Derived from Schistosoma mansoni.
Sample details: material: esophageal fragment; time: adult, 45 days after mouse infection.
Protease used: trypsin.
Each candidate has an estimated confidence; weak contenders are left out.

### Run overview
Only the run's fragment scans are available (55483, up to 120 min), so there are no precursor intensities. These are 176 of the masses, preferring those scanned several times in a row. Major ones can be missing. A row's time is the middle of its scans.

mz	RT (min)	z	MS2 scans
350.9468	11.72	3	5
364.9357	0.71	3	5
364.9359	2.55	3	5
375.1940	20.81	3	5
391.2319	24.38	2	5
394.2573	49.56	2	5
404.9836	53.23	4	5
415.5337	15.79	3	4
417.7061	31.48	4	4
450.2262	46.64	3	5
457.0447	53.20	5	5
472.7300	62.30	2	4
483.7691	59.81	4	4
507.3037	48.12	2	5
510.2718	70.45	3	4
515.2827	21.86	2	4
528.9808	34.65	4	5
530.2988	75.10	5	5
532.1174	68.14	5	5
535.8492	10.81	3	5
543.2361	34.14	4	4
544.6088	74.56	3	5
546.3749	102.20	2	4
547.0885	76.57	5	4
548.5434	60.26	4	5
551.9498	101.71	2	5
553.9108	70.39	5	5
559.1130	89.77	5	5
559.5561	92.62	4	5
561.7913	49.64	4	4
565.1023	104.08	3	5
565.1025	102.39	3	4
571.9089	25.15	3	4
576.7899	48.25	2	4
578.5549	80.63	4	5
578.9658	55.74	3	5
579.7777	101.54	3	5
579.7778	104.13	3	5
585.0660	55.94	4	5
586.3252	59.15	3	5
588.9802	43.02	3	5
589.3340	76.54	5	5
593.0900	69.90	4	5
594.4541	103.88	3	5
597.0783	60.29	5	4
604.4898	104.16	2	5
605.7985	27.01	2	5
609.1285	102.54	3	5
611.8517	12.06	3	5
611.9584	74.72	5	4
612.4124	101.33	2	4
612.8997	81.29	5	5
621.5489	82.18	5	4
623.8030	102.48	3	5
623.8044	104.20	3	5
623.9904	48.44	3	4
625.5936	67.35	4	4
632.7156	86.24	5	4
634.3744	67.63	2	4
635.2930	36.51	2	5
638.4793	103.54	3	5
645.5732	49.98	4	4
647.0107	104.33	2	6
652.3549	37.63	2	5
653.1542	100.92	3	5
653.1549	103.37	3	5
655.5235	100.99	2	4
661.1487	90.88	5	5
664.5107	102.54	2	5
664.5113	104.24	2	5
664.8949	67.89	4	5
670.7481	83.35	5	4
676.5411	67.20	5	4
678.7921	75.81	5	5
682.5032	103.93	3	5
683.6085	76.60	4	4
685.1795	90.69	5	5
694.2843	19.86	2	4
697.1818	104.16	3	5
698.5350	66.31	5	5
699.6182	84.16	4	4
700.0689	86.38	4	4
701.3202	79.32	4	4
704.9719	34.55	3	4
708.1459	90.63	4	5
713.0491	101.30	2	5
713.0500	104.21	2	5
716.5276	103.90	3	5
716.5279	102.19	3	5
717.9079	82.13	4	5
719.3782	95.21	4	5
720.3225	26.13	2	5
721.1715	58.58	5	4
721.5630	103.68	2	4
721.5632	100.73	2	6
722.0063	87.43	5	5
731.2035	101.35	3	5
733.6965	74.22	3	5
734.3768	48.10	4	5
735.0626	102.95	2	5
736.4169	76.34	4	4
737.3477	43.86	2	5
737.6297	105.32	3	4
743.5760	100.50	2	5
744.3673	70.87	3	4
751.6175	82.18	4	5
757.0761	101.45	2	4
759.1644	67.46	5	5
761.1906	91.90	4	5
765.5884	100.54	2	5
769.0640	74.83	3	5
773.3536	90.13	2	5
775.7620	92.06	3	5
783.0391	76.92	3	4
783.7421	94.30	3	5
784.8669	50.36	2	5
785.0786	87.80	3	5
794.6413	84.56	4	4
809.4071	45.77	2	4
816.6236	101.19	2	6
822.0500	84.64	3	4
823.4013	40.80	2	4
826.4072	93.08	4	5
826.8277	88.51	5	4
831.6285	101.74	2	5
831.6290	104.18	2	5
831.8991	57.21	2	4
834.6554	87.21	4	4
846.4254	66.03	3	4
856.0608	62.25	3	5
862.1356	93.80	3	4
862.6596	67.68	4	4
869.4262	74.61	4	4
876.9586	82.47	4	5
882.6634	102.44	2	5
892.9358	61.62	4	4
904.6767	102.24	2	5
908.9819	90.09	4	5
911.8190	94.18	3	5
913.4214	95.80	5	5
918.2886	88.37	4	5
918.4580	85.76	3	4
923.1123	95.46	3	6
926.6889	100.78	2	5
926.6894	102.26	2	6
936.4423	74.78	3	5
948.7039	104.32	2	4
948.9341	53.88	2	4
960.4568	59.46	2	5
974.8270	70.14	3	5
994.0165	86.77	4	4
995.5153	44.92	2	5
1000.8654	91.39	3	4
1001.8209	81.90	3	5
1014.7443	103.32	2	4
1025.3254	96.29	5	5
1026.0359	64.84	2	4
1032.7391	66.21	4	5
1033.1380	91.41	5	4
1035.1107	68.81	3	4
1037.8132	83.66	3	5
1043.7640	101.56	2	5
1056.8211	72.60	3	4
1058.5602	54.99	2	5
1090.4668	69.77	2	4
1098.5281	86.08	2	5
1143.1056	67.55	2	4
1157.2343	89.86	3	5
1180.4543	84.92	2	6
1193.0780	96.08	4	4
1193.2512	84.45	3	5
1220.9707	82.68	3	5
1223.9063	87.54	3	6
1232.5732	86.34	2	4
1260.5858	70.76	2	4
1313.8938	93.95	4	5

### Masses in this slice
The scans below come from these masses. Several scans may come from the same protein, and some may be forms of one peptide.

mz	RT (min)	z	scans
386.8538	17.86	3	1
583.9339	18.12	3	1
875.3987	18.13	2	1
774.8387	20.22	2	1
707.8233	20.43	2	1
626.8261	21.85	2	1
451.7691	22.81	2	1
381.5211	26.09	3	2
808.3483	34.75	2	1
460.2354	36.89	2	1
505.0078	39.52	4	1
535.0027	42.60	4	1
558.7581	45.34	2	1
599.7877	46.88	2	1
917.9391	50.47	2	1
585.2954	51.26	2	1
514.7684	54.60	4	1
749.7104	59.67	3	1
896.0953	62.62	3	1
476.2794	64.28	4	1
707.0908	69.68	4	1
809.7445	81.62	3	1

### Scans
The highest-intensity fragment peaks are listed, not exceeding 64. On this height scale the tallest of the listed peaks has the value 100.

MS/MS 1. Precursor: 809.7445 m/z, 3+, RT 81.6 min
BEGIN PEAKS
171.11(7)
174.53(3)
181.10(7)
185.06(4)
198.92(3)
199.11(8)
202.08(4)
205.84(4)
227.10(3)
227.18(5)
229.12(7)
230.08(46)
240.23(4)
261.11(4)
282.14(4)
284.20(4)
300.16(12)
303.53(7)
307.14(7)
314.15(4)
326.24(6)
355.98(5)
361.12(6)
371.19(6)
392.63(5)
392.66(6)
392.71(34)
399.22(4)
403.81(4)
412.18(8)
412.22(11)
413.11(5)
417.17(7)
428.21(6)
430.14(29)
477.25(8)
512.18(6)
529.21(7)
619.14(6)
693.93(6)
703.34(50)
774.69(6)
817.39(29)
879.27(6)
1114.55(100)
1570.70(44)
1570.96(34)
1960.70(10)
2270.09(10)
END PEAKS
Explained peaks: int VA at 171.11; int PT-H2O at 181.10; int PT at 199.11; a2 at 202.08; int PE at 227.10; int LL at 227.18; int LD at 229.12; b2 at 230.08; int LVA at 284.20; int ALD at 300.16; y2 at 307.14; int VLL at 326.24; b3 at 361.12; int ALDA at 371.19; int VALD at 399.22; int NPEA at 412.18; int PTVN at 412.22; b4-H2O at 430.14; y4 at 477.25; b5-H2O at 529.21; y6 at 703.34; y7 at 817.39; y10 at 1114.55
Proposed sequence: DNMSVLLVALDAAPTVNPEAVC[+57.0215]K (0.90)

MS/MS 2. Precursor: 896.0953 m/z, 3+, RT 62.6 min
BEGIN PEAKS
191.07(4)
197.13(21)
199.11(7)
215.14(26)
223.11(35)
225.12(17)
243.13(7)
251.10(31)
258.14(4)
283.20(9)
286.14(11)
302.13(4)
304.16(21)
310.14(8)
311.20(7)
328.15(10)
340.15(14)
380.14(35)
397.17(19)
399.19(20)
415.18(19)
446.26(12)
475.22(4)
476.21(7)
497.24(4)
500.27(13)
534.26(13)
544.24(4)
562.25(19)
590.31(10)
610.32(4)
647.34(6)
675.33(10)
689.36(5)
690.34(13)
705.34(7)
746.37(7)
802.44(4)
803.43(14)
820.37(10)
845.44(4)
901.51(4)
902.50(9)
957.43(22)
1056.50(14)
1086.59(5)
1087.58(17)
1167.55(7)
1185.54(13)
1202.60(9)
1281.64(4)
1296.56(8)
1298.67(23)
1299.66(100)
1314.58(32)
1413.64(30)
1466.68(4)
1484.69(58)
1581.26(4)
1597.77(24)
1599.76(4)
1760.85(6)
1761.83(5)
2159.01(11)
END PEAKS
Explained peaks: int PT at 199.11; a2 at 215.14; b2-H2O at 225.12; b2 at 243.13; y5-H2O++ at 258.14; int IDG at 286.14; int TEA at 302.13; int PTE-H2O at 310.14; int PTE at 328.15; b3-H2O at 340.15; b4-H2O at 397.17; int PTEA at 399.19; b4 at 415.18; y4 at 446.26; int PTEAY at 562.25; y6 at 590.31; int PTEAYI at 675.33; y7 at 705.34; y8 at 820.37; y9 at 957.43; y10 at 1056.50; y11 at 1185.54; b11 at 1202.60; y12-H2O at 1296.56; y12 at 1314.58; y13 at 1413.64; y14-H2O at 1466.68; y14 at 1484.69; y15 at 1597.77; y16 at 1760.85; y20 at 2159.01
Proposed sequence: EIDGLPTEAYIAVEEVHDDGSPTTK (0.99)

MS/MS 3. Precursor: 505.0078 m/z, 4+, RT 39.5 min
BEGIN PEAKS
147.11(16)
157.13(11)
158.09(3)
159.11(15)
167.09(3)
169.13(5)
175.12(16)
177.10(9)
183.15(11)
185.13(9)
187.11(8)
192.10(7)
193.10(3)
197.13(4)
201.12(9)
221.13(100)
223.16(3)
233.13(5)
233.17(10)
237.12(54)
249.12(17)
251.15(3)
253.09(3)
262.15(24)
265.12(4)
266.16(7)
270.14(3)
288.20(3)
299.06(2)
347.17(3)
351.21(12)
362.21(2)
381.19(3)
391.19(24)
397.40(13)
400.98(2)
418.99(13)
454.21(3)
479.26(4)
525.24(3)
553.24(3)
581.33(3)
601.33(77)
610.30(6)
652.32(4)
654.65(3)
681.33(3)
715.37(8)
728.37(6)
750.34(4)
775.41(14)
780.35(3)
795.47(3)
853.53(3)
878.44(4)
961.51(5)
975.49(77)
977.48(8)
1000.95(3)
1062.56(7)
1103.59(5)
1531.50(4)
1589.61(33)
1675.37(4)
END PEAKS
Explained peaks: int LA-CO at 157.13; y1-NH3 at 158.09; y1 at 175.12; int LA at 185.13; a2 at 221.13; b2 at 249.12; int DH at 253.09; y2 at 262.15; int HK at 266.16; b3 at 362.21; int DHK at 381.19; y3 at 391.19; y5 at 601.33; y6 at 715.37; y7 at 878.44; y8 at 975.49; y9 at 1103.59
Proposed sequence: TFLATQDHKPYNPIESR (0.99)

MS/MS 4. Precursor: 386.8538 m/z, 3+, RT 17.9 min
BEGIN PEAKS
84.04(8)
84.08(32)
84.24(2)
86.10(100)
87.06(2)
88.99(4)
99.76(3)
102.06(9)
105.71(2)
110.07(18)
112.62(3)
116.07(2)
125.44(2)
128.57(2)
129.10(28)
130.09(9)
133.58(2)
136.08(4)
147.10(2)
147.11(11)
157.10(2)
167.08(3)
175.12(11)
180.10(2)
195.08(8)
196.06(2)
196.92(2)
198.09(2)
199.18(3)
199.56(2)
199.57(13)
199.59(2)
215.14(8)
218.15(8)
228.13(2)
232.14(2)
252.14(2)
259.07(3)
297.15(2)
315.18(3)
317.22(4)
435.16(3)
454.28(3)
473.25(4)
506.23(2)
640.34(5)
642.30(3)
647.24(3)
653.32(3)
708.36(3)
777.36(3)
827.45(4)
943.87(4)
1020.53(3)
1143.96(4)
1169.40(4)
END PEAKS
Explained peaks: E-H2O immonium at 84.04; K-NH3 immonium at 84.08; L/I immonium at 86.10; E immonium at 102.06; H immonium at 110.07; y1-H2O at 129.10; y1-NH3 at 130.09; y1 at 147.11; a2 at 215.14; y2 at 218.15; y3 at 317.22; y4 at 454.28; y6 at 640.34
Proposed sequence: LEM[+15.9949]EDAHVAK (0.99)

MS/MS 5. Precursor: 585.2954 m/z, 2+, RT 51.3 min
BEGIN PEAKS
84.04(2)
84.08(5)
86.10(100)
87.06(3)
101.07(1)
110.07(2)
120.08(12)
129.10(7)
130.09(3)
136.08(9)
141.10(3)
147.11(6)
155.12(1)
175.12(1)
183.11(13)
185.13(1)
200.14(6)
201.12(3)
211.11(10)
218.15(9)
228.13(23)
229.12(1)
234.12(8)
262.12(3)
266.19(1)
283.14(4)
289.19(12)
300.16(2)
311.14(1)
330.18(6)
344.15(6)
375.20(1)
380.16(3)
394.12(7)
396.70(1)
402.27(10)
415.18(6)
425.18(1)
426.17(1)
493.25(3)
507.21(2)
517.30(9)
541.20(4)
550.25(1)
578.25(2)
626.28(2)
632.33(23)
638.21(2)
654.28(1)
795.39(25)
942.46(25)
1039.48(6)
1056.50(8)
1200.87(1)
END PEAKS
Explained peaks: K-NH3 immonium at 84.08; L/I immonium at 86.10; N immonium at 87.06; F immonium at 120.08; y1-H2O at 129.10; y1-NH3 at 130.09; Y immonium at 136.08; y1 at 147.11; int LA at 185.13; a2 at 200.14; y2-NH3 at 201.12; b2-NH3 at 211.11; y2 at 218.15; b2 at 228.13; int DL at 229.12; int NF-CO at 234.12; int NF at 262.12; int FY-CO at 283.14; y3 at 289.19; int DLA at 300.16; int FY at 311.14; int DDL at 344.15; b3 at 375.20; int YDD at 394.12; y4 at 402.27; int DDLA at 415.18; int NFY at 425.18; int FYD at 426.17; int YDDL at 507.21; y5 at 517.30; int FYDD at 541.20; y6 at 632.33; y7 at 795.39; y8 at 942.46; y9-NH3 at 1039.48; y9 at 1056.50
Proposed sequence: INFYDDLAAK (0.99)

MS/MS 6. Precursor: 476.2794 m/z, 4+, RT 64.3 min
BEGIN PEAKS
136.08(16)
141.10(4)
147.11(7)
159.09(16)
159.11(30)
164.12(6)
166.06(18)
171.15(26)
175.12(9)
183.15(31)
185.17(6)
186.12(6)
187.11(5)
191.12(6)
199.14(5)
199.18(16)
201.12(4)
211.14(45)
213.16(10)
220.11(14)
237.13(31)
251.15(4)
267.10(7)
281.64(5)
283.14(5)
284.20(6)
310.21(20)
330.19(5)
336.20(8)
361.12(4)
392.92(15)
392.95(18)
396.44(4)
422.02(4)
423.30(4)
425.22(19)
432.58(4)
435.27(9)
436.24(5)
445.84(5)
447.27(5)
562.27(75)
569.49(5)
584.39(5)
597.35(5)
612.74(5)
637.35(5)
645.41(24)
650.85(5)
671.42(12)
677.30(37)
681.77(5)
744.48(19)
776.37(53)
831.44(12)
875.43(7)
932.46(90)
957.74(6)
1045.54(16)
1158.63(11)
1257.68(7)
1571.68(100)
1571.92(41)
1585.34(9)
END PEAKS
Explained peaks: Y immonium at 136.08; a2 at 171.15; y1 at 175.12; int PL-CO at 183.15; int LV-CO at 185.17; b2 at 199.14; int PL at 211.14; int LV at 213.16; int VH at 237.13; y4++ at 281.64; int LLG at 284.20; int PLV at 310.21; int VVH at 336.20; int PLVL at 423.30; y3 at 425.22; b4 at 435.27; int VHPL at 447.27; y4 at 562.27; b6 at 645.41; y5 at 677.30; b7 at 744.48; y6 at 776.37; y7 at 875.43; y8 at 932.46; y9 at 1045.54; y10 at 1158.63; y11 at 1257.68
Proposed sequence: VVVHPLVLLGVVDHYSR (0.99)

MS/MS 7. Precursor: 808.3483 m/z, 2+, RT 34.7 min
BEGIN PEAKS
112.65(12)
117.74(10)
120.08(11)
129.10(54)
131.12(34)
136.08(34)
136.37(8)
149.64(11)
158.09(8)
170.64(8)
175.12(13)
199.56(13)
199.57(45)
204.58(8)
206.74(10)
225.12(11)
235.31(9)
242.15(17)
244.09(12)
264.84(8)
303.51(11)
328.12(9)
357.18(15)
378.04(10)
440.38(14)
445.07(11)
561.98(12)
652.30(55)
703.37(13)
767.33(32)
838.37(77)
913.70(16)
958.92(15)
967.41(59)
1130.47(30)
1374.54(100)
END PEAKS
Explained peaks: Y immonium at 136.08; y1-NH3 at 158.09; y1 at 175.12; b2-NH3 at 225.12; b2 at 242.15; int QD at 244.09; b3 at 357.18; y5 at 652.30; y6 at 767.33; y7 at 838.37; y8 at 967.41; y9 at 1130.47; y11 at 1374.54
Proposed sequence: IQDEYEADYEANR (0.99)

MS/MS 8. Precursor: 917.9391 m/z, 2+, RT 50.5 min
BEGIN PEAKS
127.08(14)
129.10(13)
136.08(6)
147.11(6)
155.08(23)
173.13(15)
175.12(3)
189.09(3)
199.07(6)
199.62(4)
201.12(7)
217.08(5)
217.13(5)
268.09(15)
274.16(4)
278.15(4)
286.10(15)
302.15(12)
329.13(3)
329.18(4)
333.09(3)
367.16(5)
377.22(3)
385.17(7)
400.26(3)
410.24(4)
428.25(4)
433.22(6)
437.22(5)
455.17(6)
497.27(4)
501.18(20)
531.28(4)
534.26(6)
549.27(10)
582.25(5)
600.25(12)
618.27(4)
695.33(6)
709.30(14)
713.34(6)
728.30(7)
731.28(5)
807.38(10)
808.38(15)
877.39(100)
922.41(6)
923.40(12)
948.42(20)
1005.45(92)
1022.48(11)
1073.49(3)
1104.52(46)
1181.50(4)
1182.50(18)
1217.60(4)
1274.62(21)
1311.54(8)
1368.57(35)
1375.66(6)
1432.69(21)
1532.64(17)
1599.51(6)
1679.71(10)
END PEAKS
Explained peaks: y1-H2O at 129.10; y1 at 147.11; a2 at 189.09; b2-H2O at 199.07; b2 at 217.08; y2 at 278.15; b3-H2O at 286.10; int PAC[+57.0215] at 329.13; int GTGL at 329.18; int C[+57.0215]GD at 333.09; y3 at 377.22; b4-H2O at 385.17; int PAC[+57.0215]GD at 501.18; y5 at 549.27; int PAC[+57.0215]GDV at 600.25; b7 at 618.27; y6 at 709.30; b8-H2O at 713.34; y8 at 877.39; y9 at 948.42; y10 at 1005.45; y11 at 1104.52; y12 at 1217.60; y13 at 1274.62; y14 at 1375.66; y15 at 1432.69
Proposed sequence: DTSVGTGLVGAPAC[+57.0215]GDVMK (0.99)
Probable co-eluting peptide: GPFYGEC[+57.0215]VDC[+57.0215]LTSGNR, charge 2, m/z 916.39; its peaks: b2 at 155.08; y1 at 175.12; b3 at 302.15; y4 at 433.22; y5 at 534.26; y7 at 807.38; y8 at 922.41; y10 at 1181.50

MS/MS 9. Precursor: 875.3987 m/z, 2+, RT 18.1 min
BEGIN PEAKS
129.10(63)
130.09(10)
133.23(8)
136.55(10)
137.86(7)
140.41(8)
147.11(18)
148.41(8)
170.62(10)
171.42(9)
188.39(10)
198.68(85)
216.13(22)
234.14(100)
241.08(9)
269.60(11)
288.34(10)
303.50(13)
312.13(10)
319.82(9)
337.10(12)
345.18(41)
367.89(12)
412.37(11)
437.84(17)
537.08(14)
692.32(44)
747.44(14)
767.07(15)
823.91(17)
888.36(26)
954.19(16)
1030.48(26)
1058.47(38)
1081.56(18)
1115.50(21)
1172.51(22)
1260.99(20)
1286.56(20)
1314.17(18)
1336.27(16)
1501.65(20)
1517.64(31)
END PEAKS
Explained peaks: y1-H2O at 129.10; y1-NH3 at 130.09; y1 at 147.11; y2-H2O at 216.13; y2 at 234.14; y3-H2O at 345.18; y7 at 692.32; b7 at 888.36; a9 at 1030.48; b9 at 1058.47; b10 at 1115.50; b11 at 1172.51; b12 at 1286.56
Proposed sequence: ETERNEEGLGGNTESK (0.90)

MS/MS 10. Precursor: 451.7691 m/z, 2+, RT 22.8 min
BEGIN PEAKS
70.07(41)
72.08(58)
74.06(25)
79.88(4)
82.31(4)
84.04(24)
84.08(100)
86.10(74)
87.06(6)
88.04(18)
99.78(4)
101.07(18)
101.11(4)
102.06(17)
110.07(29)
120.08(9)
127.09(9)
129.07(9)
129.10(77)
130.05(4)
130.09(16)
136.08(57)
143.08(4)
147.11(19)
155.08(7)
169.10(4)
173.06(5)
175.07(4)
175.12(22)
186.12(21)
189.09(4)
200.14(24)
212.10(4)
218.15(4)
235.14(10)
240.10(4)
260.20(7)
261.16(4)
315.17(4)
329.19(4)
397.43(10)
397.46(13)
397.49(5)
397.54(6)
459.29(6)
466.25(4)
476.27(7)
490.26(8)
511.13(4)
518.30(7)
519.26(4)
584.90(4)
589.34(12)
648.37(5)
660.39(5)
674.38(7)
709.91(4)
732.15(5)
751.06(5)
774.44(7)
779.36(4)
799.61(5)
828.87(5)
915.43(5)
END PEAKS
Explained peaks: E-H2O immonium at 84.04; K-NH3 immonium at 84.08; L/I immonium at 86.10; N immonium at 87.06; a1 at 101.11; E immonium at 102.06; y1-H2O at 129.10; y1-NH3 at 130.09; y1 at 147.11; y2 at 260.20; y4 at 476.27; y5 at 589.34; y6 at 660.39; y7 at 774.44
Proposed sequence: KNAISELK (0.99)

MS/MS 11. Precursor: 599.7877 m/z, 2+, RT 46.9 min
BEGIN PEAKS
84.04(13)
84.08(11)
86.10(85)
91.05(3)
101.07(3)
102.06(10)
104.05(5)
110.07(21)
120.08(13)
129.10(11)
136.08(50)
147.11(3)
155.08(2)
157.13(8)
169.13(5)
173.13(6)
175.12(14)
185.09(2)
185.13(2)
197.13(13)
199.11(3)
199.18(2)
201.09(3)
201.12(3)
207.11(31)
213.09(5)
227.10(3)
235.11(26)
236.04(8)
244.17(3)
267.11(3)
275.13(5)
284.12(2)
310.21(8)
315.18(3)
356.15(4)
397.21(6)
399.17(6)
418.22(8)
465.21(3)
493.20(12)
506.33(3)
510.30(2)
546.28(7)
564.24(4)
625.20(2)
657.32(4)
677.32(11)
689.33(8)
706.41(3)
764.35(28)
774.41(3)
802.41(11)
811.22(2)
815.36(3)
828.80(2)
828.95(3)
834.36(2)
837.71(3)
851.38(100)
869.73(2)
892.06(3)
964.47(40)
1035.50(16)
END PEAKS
Explained peaks: Q-NH3 immonium at 84.04; L/I immonium at 86.10; Q immonium at 101.07; M immonium at 104.05; Y immonium at 136.08; int AI-CO at 157.13; int IS-CO at 173.13; y1 at 175.12; int AI at 185.13; int IS at 201.12; a2 at 207.11; b2 at 235.11; y3 at 418.22; y4 at 546.28; y5 at 677.32; y6 at 764.35; y7-NH3 at 834.36; y7 at 851.38; y8 at 964.47; y9 at 1035.50
Proposed sequence: YAISSMQGWR (0.99)

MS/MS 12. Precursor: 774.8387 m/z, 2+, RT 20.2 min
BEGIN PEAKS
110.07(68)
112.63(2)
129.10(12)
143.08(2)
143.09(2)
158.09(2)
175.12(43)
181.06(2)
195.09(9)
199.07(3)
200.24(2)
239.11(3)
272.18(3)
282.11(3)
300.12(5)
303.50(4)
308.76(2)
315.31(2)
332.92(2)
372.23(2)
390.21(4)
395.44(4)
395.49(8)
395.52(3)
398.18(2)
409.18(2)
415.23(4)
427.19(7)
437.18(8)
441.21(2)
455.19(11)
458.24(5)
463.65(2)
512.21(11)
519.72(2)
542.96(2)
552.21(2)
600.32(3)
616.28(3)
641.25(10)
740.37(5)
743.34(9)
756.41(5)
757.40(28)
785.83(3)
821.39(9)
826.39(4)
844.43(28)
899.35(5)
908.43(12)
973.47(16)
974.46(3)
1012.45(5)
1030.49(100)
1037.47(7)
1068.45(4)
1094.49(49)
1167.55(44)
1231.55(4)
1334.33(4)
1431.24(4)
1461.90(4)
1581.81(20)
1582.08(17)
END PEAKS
Explained peaks: H immonium at 110.07; y1-NH3 at 158.09; y1 at 175.12; b2-H2O at 199.07; b3-H2O at 300.12; y3 at 390.21; a4 at 427.19; b4-H2O at 437.18; b4 at 455.19; b5 at 512.21; y11++ at 616.28; b6 at 641.25; y7-CH4SO at 757.40; y7 at 821.39; y8-CH4SO at 844.43; b9 at 899.35; y8 at 908.43; y9-CH4SO at 973.47; y10-CH4SO at 1030.49; y9 at 1037.47; y10 at 1094.49; y11-CH4SO at 1167.55; y11 at 1231.55
Proposed sequence: [+42.0106]-SSTHGESGNLM[+15.9949]SQR (0.99)

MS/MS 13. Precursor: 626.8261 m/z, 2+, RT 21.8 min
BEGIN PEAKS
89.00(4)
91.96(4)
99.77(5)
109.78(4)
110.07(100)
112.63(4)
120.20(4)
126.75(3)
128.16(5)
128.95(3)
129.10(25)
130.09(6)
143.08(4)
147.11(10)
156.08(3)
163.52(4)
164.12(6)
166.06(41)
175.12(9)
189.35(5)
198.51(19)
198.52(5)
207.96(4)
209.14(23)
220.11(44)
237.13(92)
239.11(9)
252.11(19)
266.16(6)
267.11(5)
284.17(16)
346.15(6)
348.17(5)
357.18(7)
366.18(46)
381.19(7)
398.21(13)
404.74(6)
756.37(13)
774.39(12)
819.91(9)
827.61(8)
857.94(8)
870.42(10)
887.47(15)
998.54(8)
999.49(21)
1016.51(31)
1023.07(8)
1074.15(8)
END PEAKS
Explained peaks: H immonium at 110.07; y1-H2O at 129.10; y1-NH3 at 130.09; y1 at 147.11; a2 at 209.14; b2 at 237.13; int HE-CO at 239.11; int NH at 252.11; y2-H2O at 266.16; int HE at 267.11; y2 at 284.17; b3-H2O at 348.17; int ELN at 357.18; b3 at 366.18; y3-NH3 at 381.19; y3 at 398.21; b6 at 756.37; y6 at 774.39; y7 at 887.47; y8-NH3 at 999.49; y8 at 1016.51
Proposed sequence: VHELNYVNHK (0.99)

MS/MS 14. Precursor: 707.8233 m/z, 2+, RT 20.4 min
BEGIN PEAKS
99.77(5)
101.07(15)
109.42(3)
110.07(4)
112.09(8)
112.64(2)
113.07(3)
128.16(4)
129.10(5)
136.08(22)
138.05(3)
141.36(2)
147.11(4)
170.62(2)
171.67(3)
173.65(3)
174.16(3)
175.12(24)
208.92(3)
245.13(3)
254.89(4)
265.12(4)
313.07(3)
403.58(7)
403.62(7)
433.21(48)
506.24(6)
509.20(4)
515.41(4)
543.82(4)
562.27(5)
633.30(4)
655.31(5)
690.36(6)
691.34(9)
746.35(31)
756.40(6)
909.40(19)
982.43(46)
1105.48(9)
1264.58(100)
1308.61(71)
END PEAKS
Explained peaks: R-NH3 immonium at 112.09; Y immonium at 136.08; y1 at 175.12; y2-NH3 at 245.13; a2 at 265.12; y4 at 433.21; b4 at 506.24; y7 at 746.35; y8 at 909.40; b8 at 982.43
Proposed sequence: YEGRYPTDGNSR (0.90)

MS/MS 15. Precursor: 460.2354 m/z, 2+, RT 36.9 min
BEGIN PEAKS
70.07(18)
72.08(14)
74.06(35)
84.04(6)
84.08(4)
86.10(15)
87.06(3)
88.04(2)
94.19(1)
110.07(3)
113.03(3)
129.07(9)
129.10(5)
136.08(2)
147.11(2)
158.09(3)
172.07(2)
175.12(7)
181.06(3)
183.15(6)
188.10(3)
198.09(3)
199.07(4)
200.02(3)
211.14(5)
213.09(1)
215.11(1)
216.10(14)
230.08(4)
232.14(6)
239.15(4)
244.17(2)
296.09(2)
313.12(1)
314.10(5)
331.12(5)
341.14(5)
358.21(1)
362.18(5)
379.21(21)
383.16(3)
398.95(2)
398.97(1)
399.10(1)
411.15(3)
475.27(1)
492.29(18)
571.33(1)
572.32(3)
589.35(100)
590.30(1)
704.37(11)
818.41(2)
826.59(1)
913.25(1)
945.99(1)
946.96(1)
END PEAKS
Explained peaks: P immonium at 70.07; a1 at 74.06; L/I immonium at 86.10; N immonium at 87.06; D immonium at 88.04; y1-NH3 at 158.09; y1 at 175.12; int PI-CO at 183.15; a2 at 188.10; b2-H2O at 198.09; b2-NH3 at 199.07; int PI at 211.14; int DP at 213.09; y2-NH3 at 215.11; b2 at 216.10; int ND at 230.08; y2 at 232.14; b3-H2O at 313.12; b3-NH3 at 314.10; b3 at 331.12; int PIF at 358.21; y3-NH3 at 362.18; y3 at 379.21; b4-NH3 at 411.15; y4-NH3 at 475.27; y4 at 492.29; y5-NH3 at 572.32; y5 at 589.35; y6 at 704.37; y7 at 818.41
Proposed sequence: TNDPIFGR (0.99)

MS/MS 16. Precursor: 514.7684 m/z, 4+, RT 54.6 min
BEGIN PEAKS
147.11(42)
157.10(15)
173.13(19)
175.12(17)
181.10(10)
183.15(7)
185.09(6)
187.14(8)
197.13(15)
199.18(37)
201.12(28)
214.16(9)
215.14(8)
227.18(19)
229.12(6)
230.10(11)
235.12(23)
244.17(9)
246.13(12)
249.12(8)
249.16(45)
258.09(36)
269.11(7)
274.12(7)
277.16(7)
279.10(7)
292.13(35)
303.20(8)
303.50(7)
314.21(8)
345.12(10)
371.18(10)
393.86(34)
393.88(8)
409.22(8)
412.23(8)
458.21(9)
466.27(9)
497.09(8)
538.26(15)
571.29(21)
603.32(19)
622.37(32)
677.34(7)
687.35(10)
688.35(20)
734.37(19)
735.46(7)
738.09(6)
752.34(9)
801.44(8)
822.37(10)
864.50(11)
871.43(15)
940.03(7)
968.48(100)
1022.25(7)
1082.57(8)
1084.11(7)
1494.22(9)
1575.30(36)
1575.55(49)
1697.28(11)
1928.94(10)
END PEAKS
Explained peaks: y1 at 147.11; a2 at 199.18; b2 at 227.18; y3 at 303.20; b3 at 314.21; int SPC[+57.0215] at 345.12; int PC[+57.0215]L at 371.18; int LSPC[+57.0215] at 458.21; y4 at 466.27; b5 at 571.29; y5 at 603.32; y6 at 734.37; y7 at 871.43; y8 at 968.48
Proposed sequence: LLSPC[+57.0215]LYQLPHMHYGVK (0.99)

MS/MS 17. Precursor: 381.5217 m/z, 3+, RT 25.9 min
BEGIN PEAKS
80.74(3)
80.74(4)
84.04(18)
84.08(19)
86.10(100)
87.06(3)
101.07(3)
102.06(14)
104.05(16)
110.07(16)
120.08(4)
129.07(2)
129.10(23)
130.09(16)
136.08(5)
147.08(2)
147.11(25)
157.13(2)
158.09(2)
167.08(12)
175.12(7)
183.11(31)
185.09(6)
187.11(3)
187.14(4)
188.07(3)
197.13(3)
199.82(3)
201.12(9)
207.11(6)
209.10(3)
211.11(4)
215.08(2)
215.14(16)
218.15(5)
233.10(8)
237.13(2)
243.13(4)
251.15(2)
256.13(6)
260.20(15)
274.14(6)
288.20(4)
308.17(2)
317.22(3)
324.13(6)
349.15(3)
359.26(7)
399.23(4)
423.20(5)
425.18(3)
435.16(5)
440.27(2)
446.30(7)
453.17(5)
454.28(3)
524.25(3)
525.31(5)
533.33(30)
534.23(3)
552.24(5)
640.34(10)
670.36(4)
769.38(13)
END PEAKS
Relative to scan 4, the neutral mass is about 16.00 Da lighter. The peaks in common include scan 4's y1, y2, y3, y4 and y6.
Explained peaks: E-H2O immonium at 84.04; K-NH3 immonium at 84.08; L/I immonium at 86.10; E immonium at 102.06; M immonium at 104.05; H immonium at 110.07; y1-H2O at 129.10; y1-NH3 at 130.09; y1 at 147.11; y2-NH3 at 201.12; int AH at 209.10; a2 at 215.14; y2 at 218.15; int HV at 237.13; b2 at 243.13; int AHV at 308.17; y3 at 317.22; int DAH at 324.13; int DAHV at 423.20; int EDAH at 453.17; y4 at 454.28; y5 at 525.31; y6 at 640.34; y7 at 769.38
Proposed sequence: LEMEDAHVAK (0.99)

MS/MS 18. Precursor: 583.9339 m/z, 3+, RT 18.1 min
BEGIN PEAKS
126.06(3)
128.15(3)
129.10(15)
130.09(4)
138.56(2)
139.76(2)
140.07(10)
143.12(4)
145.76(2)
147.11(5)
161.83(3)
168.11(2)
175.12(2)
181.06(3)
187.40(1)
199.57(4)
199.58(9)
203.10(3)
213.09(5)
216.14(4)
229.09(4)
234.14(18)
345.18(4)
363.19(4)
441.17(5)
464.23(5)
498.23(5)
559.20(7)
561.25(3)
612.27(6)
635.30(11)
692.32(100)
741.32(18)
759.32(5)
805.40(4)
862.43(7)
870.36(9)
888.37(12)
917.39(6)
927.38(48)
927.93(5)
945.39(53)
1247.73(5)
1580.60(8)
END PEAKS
The same neutral mass as scan 9, in a different charge state and at about the same time. Shared peaks include scan 9's b7, y1, y2 and y7.
Explained peaks: y1-H2O at 129.10; y1-NH3 at 130.09; y1 at 147.11; a2 at 203.10; b2-H2O at 213.09; y2-H2O at 216.14; int GGN at 229.09; y2 at 234.14; y3-H2O at 345.18; y3 at 363.19; y4 at 464.23; b4-H2O at 498.23; y5-NH3 at 561.25; b5-H2O at 612.27; y6 at 635.30; y7 at 692.32; b6-H2O at 741.32; b6 at 759.32; y8 at 805.40; y9 at 862.43; b7-H2O at 870.36; b7 at 888.37; a8 at 917.39; b8-H2O at 927.38; b8 at 945.39
Proposed sequence: ETERNEEGLGGNTESK (0.99)

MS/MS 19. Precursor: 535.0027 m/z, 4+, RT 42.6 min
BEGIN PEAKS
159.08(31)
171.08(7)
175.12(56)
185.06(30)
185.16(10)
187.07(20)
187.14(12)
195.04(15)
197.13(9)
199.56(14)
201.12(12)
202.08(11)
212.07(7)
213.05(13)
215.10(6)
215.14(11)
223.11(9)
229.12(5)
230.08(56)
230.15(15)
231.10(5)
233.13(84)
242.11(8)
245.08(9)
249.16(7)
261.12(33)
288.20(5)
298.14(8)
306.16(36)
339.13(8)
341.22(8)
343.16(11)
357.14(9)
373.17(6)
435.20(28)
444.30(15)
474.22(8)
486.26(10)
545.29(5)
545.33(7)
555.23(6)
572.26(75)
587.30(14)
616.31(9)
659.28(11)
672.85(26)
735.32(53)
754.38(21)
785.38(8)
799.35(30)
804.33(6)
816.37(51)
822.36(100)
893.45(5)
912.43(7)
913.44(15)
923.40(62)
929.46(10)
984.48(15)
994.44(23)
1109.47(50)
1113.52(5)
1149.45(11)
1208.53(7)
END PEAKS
Explained peaks: int DA-CO at 159.08; y1 at 175.12; int DA at 187.07; int IT-CO at 187.14; int IT-H2O at 197.13; int DL-CO at 201.12; a2 at 202.08; b2-H2O at 212.07; b2-NH3 at 213.05; int VD at 215.10; int IT at 215.14; int DL at 229.12; b2 at 230.08; int TK at 230.15; int ED at 245.08; y2 at 306.16; b3 at 343.16; int KED at 373.17; y3 at 435.20; int TKED at 474.22; int KEDL at 486.26; y9++ at 555.23; y4 at 572.26; y5 at 735.32; b7-NH3 at 799.35; b7 at 816.37; y6 at 822.36; b8-NH3 at 912.43; y7 at 923.40; b8 at 929.46; y8 at 994.44; y9 at 1109.47; y10 at 1208.53
Proposed sequence: DNITKEDLVDATSYHEMR (0.99)

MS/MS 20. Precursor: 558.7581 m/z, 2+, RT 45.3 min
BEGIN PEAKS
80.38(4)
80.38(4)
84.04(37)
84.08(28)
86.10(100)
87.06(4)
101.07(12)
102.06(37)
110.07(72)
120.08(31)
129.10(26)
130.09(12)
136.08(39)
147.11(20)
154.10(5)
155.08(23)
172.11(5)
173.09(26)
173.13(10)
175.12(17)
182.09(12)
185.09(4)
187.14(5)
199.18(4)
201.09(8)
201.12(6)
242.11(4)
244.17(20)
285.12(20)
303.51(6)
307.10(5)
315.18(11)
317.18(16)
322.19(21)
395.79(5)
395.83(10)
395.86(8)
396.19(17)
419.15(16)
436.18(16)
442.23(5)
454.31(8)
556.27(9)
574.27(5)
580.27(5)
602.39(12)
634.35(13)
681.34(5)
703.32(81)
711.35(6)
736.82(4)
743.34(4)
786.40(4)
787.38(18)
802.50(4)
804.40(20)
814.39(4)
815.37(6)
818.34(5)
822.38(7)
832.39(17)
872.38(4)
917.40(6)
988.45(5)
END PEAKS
Explained peaks: -
Proposed sequence: unidentified

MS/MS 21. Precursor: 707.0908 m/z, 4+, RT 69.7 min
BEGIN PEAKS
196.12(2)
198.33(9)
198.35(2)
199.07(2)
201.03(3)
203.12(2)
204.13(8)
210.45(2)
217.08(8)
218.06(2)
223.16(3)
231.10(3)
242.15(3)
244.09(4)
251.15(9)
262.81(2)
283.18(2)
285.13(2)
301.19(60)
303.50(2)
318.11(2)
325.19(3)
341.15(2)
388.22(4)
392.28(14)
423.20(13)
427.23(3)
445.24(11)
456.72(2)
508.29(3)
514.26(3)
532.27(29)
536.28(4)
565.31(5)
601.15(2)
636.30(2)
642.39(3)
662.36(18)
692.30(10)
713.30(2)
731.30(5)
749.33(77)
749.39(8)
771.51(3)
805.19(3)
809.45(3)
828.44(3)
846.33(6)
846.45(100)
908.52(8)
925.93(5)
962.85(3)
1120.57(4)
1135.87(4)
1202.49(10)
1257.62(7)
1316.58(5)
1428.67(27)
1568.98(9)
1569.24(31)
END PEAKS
Explained peaks: b2-H2O at 199.07; y2 at 204.13; b2 at 217.08; int GC[+57.0215] at 218.06; int IH-CO at 223.16; int ET at 231.10; int NE at 244.09; int IH at 251.15; y3-H2O at 283.18; int FH at 285.13; y3 at 301.19; y4 at 388.22; y9-NH3++ at 423.20; y5-H2O at 427.23; y5 at 445.24; y6-H2O at 514.26; y6 at 532.27; y7 at 692.30; b6-H2O at 713.30; b6 at 731.30; y8 at 749.33; b7 at 846.33; b16++ at 925.93; b10 at 1202.49; b12 at 1428.67
Proposed sequence: SETEFHDINEIIHLGDIIGC[+57.0215]SGSPGK (0.99)
Probable co-eluting peptide: LKNEPNLVLAAMDATANDVPSPYQVR, charge 4, m/z 707.37; its peaks: y4 at 565.31; y5 at 662.36; y6 at 749.39; b7 at 809.45; y7 at 846.45; b8 at 908.52

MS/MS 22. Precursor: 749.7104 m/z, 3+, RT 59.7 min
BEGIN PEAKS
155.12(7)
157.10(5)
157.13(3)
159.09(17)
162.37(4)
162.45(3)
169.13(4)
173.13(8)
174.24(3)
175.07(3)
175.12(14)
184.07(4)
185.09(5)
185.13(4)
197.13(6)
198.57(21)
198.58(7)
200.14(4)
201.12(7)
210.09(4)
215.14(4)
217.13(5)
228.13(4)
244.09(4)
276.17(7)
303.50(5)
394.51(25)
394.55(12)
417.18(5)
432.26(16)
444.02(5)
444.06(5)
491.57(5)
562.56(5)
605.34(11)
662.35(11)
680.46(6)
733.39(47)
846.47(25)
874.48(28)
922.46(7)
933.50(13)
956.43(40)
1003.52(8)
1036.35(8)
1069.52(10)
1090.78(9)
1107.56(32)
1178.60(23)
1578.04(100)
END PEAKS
Explained peaks: int AI-CO at 157.13; W immonium at 159.09; int SL-CO at 173.13; int SS at 175.07; int AI at 185.13; int SL at 201.12; b2 at 276.17; int TEW at 417.18; y3 at 432.26; y5 at 662.35; y6 at 733.39; y7 at 846.47; y8 at 933.50; b9 at 956.43; b10 at 1069.52; y10 at 1107.56; y11 at 1178.60
Proposed sequence: FKTFGC[+57.0215]GSAIASSSLATEWVK (0.90)

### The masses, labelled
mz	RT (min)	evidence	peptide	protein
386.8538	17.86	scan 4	LEM[+15.9949]EDAHVAK	PPM-type phosphatase domain-containing protein (G4V8G2)
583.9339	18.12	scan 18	ETERNEEGLGGNTESK	26S proteasome non-ATPase regulatory subunit 7 (M67 family) (G4LX53)
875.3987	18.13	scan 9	ETERNEEGLGGNTESK	26S proteasome non-ATPase regulatory subunit 7 (M67 family) (G4LX53)
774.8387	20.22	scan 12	[+42.0106]-SSTHGESGNLM[+15.9949]SQR	Lysine--tRNA ligase (A0A3Q0KK01)
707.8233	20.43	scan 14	YEGRYPTDGNSR	Uncharacterized protein (G4V7X3)
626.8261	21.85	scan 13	VHELNYVNHK	Uncharacterized protein (G4V7X3)
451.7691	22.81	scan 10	KNAISELK	Lysine--tRNA ligase (A0A3Q0KK01)
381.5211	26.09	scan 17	LEMEDAHVAK	PPM-type phosphatase domain-containing protein (G4V8G2)
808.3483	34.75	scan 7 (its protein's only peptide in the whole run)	IQDEYEADYEANR	Myosin motor domain-containing protein (A0A5K4FD58) (rests on one peptide)
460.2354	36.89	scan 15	TNDPIFGR	Uncharacterized protein (G4V7X3)
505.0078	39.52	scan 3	TFLATQDHKPYNPIESR	PPM-type phosphatase domain-containing protein (G4V8G2)
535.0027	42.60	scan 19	DNITKEDLVDATSYHEMR	Lysine--tRNA ligase (A0A3Q0KK01)
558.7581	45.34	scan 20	unknown	-
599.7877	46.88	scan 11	YAISSMQGWR	PPM-type phosphatase domain-containing protein (G4V8G2)
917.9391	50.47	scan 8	DTSVGTGLVGAPAC[+57.0215]GDVMK	Putative nitrogen fixation protein nifu (G4VTX8)
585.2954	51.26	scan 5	INFYDDLAAK	Lysine--tRNA ligase (A0A3Q0KK01)
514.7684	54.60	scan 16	LLSPC[+57.0215]LYQLPHMHYGVK	Lysine--tRNA ligase (A0A3Q0KK01)
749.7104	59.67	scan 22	FKTFGC[+57.0215]GSAIASSSLATEWVK	Putative nitrogen fixation protein nifu (G4VTX8)
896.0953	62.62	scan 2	EIDGLPTEAYIAVEEVHDDGSPTTK	26S proteasome non-ATPase regulatory subunit 7 (M67 family) (G4LX53)
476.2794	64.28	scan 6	VVVHPLVLLGVVDHYSR	26S proteasome non-ATPase regulatory subunit 7 (M67 family) (G4LX53)
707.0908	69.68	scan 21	SETEFHDINEIIHLGDIIGC[+57.0215]SGSPGK	Lysine--tRNA ligase (A0A3Q0KK01)
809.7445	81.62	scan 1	DNMSVLLVALDAAPTVNPEAVC[+57.0215]K	PPM-type phosphatase domain-containing protein (G4V8G2)

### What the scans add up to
- Scans 1, 3, 4, 11 and 17: 4 peptides of PPM-type phosphatase domain-containing protein (G4V8G2). These scans cover residues 24-43, 155-171 and 280-302 of its 380 residues.
- Scans 2, 6, 9 and 18: 3 peptides of 26S proteasome non-ATPase regulatory subunit 7 (M67 family) (G4LX53). These scans cover residues 24-40, 146-170 and 301-316 of its 360 residues.
- Scans 5, 10, 12, 16, 19 and 21: 6 peptides of Lysine--tRNA ligase (A0A3Q0KK01). These scans cover residues 2-15, 23-48, 125-150, 165-181 and 354-363 of its 634 residues.
- Scans 8 and 22: 2 peptides of Putative nitrogen fixation protein nifu (G4VTX8). These scans cover residues 44-62 and 78-98 of its 146 residues.
- Scans 13, 14 and 15: 3 peptides of Uncharacterized protein (G4V7X3). These scans cover residues 34-51 and 53-64 of its 136 residues.